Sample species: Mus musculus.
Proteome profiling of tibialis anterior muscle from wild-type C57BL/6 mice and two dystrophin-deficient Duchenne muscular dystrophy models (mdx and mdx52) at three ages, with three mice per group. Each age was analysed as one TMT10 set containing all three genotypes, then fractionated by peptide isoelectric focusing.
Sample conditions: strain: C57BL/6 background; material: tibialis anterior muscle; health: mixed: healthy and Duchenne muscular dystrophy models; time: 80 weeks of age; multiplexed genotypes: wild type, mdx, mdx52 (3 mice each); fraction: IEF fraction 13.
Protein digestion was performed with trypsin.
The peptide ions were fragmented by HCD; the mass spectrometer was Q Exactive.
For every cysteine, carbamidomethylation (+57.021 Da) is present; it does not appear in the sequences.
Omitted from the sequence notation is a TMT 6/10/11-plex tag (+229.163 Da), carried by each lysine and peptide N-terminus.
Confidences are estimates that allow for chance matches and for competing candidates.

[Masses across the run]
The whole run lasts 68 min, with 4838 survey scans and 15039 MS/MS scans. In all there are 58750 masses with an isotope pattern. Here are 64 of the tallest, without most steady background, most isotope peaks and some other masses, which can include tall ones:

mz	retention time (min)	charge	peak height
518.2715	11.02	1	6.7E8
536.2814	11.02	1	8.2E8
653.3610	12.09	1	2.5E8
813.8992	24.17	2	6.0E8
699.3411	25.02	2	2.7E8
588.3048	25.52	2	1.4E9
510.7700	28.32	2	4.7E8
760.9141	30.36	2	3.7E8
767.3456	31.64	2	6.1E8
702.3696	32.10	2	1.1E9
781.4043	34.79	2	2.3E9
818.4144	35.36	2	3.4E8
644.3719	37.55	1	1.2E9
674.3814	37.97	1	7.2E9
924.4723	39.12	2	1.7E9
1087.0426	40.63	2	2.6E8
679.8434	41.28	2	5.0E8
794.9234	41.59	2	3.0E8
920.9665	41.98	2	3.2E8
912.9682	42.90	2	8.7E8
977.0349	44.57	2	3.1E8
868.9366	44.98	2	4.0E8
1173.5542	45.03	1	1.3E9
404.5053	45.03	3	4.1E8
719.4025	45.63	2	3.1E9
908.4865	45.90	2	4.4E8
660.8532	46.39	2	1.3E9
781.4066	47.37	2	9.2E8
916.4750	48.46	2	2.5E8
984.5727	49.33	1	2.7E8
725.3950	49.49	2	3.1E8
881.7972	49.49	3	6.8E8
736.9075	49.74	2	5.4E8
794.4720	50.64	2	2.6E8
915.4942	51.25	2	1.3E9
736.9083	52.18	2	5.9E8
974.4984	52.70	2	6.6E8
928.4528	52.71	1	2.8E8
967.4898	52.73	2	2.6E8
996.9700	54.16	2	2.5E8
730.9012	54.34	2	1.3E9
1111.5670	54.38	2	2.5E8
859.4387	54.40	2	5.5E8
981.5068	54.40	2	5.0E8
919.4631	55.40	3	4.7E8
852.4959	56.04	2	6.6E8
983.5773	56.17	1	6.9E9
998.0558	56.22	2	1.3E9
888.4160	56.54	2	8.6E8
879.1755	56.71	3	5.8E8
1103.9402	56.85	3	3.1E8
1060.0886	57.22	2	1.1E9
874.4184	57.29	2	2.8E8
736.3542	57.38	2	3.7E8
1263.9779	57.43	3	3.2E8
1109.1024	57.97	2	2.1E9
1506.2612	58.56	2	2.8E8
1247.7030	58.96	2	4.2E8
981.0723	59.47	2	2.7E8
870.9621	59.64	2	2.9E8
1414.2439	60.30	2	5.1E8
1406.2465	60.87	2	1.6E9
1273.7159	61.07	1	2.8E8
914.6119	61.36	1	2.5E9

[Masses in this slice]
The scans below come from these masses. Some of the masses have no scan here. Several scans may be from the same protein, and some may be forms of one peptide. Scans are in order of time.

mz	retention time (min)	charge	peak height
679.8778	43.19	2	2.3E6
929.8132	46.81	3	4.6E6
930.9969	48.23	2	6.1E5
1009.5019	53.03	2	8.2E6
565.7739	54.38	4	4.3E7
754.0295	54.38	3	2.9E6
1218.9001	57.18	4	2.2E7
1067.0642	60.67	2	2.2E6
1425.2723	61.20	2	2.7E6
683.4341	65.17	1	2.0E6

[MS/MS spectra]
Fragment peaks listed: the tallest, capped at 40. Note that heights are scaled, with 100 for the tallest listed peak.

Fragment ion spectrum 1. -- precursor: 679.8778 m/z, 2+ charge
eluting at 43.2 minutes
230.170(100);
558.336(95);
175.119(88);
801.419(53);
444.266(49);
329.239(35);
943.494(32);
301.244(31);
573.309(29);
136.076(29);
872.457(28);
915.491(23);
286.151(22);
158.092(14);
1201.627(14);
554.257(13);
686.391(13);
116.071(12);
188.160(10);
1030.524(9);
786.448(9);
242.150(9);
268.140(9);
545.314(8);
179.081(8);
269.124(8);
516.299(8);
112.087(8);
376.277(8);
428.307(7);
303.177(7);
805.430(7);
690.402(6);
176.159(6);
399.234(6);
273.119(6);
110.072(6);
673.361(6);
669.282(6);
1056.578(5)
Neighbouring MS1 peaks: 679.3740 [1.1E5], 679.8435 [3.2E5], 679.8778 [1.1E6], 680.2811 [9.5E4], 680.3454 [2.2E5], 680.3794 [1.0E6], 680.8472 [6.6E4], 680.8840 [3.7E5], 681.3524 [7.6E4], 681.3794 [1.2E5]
Fragment annotation:
230.170 → intact tag
558.336 → y5
175.119 → y1
801.419 → b5
444.266 → b2
329.239 → b1
943.494 → b7
301.244 → a1
573.309 → b3
872.457 → b6
915.491 → y8
286.151 → y2-17
158.092 → y1-17
686.391 → b4
1030.524 → y9
786.448 → y7
242.150 → IQ internal
545.314 → a3
112.087 → imm. R-17
303.177 → y2
399.234 → y3-17
673.361 → y6
1056.578 → b8
Candidate: VDEIDAAIQR
Estimated confidence: confident
Protein: Microtubule-actin cross-linking factor 1, isoforms 1/2/3/4 (Macf1, Q9QXZ0)
Likely co-fragmented peptide: VVFDDTYDR, charge 2, m/z 679.84; its peaks: b2 428.307, y4 554.257, y5 669.282, b4 690.402, b5 805.430

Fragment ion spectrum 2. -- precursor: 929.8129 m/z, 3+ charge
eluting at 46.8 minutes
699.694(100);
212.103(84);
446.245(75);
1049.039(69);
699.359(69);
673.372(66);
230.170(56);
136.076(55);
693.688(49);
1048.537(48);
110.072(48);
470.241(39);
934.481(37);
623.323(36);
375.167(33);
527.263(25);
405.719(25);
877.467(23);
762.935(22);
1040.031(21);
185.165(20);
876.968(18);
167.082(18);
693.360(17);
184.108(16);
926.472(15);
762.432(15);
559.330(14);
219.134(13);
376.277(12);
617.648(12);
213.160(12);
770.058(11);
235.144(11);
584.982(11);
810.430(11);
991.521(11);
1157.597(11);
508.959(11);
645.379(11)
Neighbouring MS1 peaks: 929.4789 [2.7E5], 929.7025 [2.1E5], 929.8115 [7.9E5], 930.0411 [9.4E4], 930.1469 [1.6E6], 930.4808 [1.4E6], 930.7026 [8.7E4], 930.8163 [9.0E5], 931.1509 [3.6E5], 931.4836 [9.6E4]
Fragment annotation:
212.103 → PN internal
446.245 → b2
1049.039 → b15^2+ isotope
673.372 → b4
230.170 → intact tag
136.076 → imm. Y
1048.537 → b15^2+
110.072 → imm. H
470.241 → b6^2+
934.481 → b13^2+
375.167 → PNY internal
527.263 → b7^2+
405.719 → b5^2+
877.467 → b12^2+ isotope
762.935 → b9^2+ isotope
1040.031 → b15-17^2+
185.165 → VL-28 internal
876.968 → b12^2+
184.108 → PN-28 internal
762.432 → b9^2+
559.330 → b3
219.134 → y2
213.160 → VL internal
810.430 → b5
645.379 → a4
Candidate: TDLNHENLKGGDDLDPNYVLS
Estimated confidence: confident
Protein: Creatine kinase M-type (Ckm, P07310)

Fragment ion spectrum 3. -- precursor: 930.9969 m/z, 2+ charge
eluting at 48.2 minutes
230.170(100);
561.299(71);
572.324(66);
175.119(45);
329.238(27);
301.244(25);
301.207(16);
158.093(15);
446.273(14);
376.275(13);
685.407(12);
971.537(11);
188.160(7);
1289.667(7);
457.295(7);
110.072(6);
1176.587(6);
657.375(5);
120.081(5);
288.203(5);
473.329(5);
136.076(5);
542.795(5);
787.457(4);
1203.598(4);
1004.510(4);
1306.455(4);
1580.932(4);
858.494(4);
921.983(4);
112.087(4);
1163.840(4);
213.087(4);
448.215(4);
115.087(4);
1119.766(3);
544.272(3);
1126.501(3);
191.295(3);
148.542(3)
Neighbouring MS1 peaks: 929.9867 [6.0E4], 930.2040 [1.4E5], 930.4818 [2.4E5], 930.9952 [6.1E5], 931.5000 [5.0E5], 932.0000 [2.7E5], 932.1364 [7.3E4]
Fragment annotation:
230.170 → intact tag
561.299 → y5
572.324 → b3
175.119 → y1
329.238 → b1
301.244 → a1
158.093 → y1-17
685.407 → b4
971.537 → b8
1289.667 → y13
457.295 → b2
1176.587 → y12
1004.510 → y10
112.087 → imm. R-17
448.215 → y4
544.272 → y5-17
Candidate: VQDLTAGGITDIGSER
Estimated confidence: confident
Protein: Alpha-taxilin (Txlna, Q6PAM1)

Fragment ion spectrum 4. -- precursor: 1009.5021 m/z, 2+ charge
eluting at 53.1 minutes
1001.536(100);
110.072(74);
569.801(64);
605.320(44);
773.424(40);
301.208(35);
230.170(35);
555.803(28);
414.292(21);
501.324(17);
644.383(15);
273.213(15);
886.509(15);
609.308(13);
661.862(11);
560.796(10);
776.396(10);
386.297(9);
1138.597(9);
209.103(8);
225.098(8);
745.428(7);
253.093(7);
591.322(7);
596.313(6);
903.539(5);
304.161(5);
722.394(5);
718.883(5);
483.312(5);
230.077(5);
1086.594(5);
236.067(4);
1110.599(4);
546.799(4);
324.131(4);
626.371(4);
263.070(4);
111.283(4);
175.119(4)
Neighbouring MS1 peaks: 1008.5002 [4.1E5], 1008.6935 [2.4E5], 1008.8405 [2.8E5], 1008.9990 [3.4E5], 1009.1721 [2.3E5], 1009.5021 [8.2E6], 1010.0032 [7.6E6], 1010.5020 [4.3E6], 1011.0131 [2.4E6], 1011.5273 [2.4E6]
Fragment annotation:
1001.536 → b7
110.072 → imm. H
569.801 → b8^2+
605.320 → b9^2+
773.424 → b5
301.208 → b1
230.170 → intact tag
414.292 → b2
501.324 → b3
644.383 → b4
273.213 → a1
886.509 → b6
661.862 → b10^2+
560.796 → b8-18^2+
776.396 → b12^2+
386.297 → a2
1138.597 → b8
209.103 → HA internal
225.098 → DH-28 internal
745.428 → a5
253.093 → DH internal
596.313 → b9-18^2+
718.883 → b11^2+
483.312 → b3-18
230.077 → ND internal
1110.599 → a8
324.131 → DHA internal
626.371 → b4-18
263.070 → DM[Oxidation] internal
Candidate: AISE[Methyl]ELDHALNDM[Oxidation]TSI
Estimated confidence: fairly confident
Protein: Tropomyosin alpha-1 chain (Tpm1, P58771)

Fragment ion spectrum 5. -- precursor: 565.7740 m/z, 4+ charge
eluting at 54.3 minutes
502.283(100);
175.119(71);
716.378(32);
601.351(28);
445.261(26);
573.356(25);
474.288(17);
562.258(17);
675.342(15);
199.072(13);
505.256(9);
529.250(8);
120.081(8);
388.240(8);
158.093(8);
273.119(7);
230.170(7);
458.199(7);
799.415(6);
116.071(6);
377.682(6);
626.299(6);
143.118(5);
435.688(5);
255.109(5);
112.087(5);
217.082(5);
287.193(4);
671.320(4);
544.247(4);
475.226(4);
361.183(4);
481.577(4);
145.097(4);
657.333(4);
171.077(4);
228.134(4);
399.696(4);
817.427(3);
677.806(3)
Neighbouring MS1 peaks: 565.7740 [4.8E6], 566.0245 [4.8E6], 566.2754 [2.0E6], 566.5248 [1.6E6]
Fragment annotation:
502.283 → b4
175.119 → y1
716.378 → b6
601.351 → b5
445.261 → b3
573.356 → a5
474.288 → a4
562.258 → y5
675.342 → y6
199.072 → DT-18 internal
120.081 → imm. F
388.240 → b2
158.093 → y1-17
273.119 → y2-17
230.170 → intact tag
458.199 → y4-17
799.415 → b7-18
112.087 → imm. R-17
217.082 → DT internal
287.193 → b1
544.247 → y5-18
475.226 → y4
361.183 → y3
657.333 → y6-18
228.134 → AVG internal
817.427 → b7
677.806 → y13-18^2+
Candidate: GTGGVDTAAVGAVFDISNADR + a calcium ion in place of two protons (+37.947 Da) (site open)
Estimated confidence: fairly confident
Protein: Creatine kinase M-type (Ckm, P07310)

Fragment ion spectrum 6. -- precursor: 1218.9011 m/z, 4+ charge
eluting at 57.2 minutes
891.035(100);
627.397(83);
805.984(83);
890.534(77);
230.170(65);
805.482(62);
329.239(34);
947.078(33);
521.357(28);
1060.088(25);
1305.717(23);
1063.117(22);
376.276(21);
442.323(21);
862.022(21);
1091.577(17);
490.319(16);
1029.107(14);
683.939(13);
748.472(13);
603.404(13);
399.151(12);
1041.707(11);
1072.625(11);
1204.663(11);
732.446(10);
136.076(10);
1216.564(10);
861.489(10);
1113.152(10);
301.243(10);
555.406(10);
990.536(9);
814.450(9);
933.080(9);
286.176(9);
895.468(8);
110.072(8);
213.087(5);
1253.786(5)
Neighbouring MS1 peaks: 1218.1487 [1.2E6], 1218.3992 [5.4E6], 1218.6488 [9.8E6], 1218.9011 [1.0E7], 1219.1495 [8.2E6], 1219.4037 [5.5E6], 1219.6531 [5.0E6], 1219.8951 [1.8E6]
Fragment annotation:
891.035 → b12^2+ isotope
627.397 → b7^2+
805.984 → b10^2+ isotope
890.534 → b12^2+
230.170 → intact tag
805.482 → b10^2+
329.239 → b1
947.078 → b13^2+
521.357 → b5^2+
1305.717 → y9
1063.117 → b15-18^2+
376.276 → y1
442.323 → b2
862.022 → b11^2+
1091.577 → y7
490.319 → y2
683.939 → b8^2+
603.404 → y3
399.151 → PDAD internal
1041.707 → b5
1204.663 → y8
732.446 → y4
136.076 → imm. Y
861.489 → y5
1113.152 → b16-17^2+
301.243 → a1
555.406 → b3
990.536 → y6
286.176 → SVV internal
110.072 → imm. H
213.087 → PD internal
1253.786 → b7
Candidate: VILKEPDLQDLGIYSVVVPDADEDTSASHTLTEEELNK picked at isotope +2
Estimated confidence: confident
Protein: Myomesin-3 (Myom3, A2ABU4)

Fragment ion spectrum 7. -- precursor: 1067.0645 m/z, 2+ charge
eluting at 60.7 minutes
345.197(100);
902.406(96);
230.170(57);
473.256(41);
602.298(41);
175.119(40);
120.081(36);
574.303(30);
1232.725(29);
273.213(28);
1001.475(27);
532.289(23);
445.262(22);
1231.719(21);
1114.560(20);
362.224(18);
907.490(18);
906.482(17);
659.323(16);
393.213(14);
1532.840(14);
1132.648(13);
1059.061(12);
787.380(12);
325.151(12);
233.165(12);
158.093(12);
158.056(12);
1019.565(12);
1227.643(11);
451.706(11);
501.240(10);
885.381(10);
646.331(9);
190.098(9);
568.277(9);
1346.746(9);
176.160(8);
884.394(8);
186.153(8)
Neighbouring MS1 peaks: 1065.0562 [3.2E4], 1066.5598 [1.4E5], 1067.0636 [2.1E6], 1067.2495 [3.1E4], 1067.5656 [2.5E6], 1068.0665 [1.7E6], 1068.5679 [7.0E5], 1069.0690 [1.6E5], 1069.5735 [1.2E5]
Fragment annotation:
345.197 → b1
902.406 → b6
230.170 → intact tag
473.256 → b2
602.298 → b3
175.119 → y1
120.081 → imm. F
574.303 → a3
1232.725 → y10 isotope
1001.475 → b7
532.289 → y4-17
445.262 → a2
1231.719 → y10
1114.560 → b8
907.490 → y7 isotope
906.482 → y7
659.323 → b4
1132.648 → y9
787.380 → b5
325.151 → ID[Dehydrated]N internal
158.093 → y1-17
1019.565 → y8
1227.643 → b9
885.381 → b6-17
646.331 → y5
1346.746 → y11
884.394 → b6-18
Candidate: DQEGQDVLLFID[Dehydrated]NIFR
Estimated confidence: fairly confident
Protein: ATP synthase F(1) complex catalytic subunit beta, mitochondrial (Atp5f1b, P56480)

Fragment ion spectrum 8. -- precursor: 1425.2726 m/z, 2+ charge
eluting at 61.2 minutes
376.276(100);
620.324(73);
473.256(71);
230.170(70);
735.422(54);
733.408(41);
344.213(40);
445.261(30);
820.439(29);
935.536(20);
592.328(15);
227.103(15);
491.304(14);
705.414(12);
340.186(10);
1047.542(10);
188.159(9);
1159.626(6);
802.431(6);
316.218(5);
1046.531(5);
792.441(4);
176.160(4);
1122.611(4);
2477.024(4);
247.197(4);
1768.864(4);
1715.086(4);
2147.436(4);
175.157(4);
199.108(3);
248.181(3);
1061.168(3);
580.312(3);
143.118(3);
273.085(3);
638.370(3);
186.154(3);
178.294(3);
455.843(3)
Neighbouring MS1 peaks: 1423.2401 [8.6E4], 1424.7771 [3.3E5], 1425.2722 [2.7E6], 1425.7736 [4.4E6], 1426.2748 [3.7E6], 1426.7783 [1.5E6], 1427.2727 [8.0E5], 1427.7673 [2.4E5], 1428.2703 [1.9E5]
Fragment annotation:
376.276 → y1
620.324 → b3
473.256 → b2
230.170 → intact tag
735.422 → y4
733.408 → b4
344.213 → b1
445.261 → a2
820.439 → b5
935.536 → y6
592.328 → a3
227.103 → PE internal
491.304 → y2
705.414 → a4
340.186 → PEL internal
1159.626 → b8
802.431 → b5-18
316.218 → a1
1046.531 → b7
792.441 → a5
199.108 → PE-28 internal
638.370 → y3
Candidate: NEFLSPELVAAASAVADSLPFDK
Estimated confidence: confident
Protein: Small ribosomal subunit protein mS31 (Mrps31, Q61733)

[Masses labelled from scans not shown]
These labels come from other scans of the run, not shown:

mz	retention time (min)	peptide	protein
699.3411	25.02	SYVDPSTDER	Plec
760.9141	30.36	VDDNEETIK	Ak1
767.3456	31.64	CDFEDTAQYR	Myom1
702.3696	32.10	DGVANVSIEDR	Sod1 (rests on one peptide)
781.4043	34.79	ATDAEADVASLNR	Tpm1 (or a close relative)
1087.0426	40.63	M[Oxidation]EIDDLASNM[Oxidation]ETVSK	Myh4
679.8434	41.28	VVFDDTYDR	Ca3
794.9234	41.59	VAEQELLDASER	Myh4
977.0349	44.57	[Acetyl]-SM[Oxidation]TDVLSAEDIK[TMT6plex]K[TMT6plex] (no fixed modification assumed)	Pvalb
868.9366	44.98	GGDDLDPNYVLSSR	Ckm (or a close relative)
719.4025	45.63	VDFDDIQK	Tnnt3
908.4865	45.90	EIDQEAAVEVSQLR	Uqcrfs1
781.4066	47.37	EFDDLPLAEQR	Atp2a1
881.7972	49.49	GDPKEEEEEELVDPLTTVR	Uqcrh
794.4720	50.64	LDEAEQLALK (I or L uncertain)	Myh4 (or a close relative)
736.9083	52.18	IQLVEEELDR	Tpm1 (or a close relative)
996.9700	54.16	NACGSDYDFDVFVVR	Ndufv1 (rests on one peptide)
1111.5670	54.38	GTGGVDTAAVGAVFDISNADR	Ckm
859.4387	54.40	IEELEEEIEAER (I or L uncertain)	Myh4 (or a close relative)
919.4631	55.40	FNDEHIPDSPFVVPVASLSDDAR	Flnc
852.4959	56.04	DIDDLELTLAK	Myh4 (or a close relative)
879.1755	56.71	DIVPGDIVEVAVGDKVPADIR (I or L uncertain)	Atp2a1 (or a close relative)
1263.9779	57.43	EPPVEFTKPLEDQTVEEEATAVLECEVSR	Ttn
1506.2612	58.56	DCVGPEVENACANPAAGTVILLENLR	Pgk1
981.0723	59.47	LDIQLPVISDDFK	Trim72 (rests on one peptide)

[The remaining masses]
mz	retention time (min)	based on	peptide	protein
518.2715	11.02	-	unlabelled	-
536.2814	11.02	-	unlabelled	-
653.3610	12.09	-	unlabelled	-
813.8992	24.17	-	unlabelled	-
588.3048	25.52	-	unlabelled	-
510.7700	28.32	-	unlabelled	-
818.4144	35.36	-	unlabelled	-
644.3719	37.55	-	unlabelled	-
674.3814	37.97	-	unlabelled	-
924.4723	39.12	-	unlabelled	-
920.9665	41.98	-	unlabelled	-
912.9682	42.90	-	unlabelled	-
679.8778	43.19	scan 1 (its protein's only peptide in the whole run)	VDEIDAAIQR	Macf1 (rests on one peptide)
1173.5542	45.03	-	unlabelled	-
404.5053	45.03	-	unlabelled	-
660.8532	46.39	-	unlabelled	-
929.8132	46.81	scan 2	TDLNHENLKGGDDLDPNYVLS	Ckm
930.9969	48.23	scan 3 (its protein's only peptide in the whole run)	VQDLTAGGITDIGSER	Txlna (rests on one peptide)
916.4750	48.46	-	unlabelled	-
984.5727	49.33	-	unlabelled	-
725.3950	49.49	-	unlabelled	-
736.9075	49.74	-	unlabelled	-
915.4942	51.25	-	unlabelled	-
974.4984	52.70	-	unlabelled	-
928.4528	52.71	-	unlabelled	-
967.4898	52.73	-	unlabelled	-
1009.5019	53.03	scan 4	AISE[Methyl]ELDHALNDM[Oxidation]TSI	Tpm1
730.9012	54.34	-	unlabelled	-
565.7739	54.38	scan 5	GTGGVDTAAVGAVFDISNADR + a calcium ion in place of two protons (+37.947 Da) (site open)	Ckm
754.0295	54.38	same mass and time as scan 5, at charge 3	GTGGVDTAAVGAVFDISNADR and a calcium ion in place of two protons (+37.947 Da), position not fixed by the fragments	Ckm
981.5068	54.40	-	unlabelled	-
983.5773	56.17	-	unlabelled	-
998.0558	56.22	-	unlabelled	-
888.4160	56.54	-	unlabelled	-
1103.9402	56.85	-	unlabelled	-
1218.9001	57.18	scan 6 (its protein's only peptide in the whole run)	VILKEPDLQDLGIYSVVVPDADEDTSASHTLTEEELNK picked at isotope +2	Myom3 (rests on one peptide)
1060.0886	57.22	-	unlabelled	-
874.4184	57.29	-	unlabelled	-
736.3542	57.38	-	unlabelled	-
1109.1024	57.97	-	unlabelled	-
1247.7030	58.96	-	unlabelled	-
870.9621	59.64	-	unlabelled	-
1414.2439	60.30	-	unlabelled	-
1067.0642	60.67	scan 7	DQEGQDVLLFID[Dehydrated]NIFR	Atp5f1b
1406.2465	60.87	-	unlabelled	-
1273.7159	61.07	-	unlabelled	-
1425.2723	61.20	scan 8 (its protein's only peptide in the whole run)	NEFLSPELVAAASAVADSLPFDK	Mrps31 (rests on one peptide)
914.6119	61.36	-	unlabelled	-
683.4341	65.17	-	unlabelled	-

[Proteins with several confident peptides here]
- Scans 2 and 5: 2 peptides of Creatine kinase M-type (Ckm, P07310). These scans cover residues 108-128 and 321-341 of its 381 residues.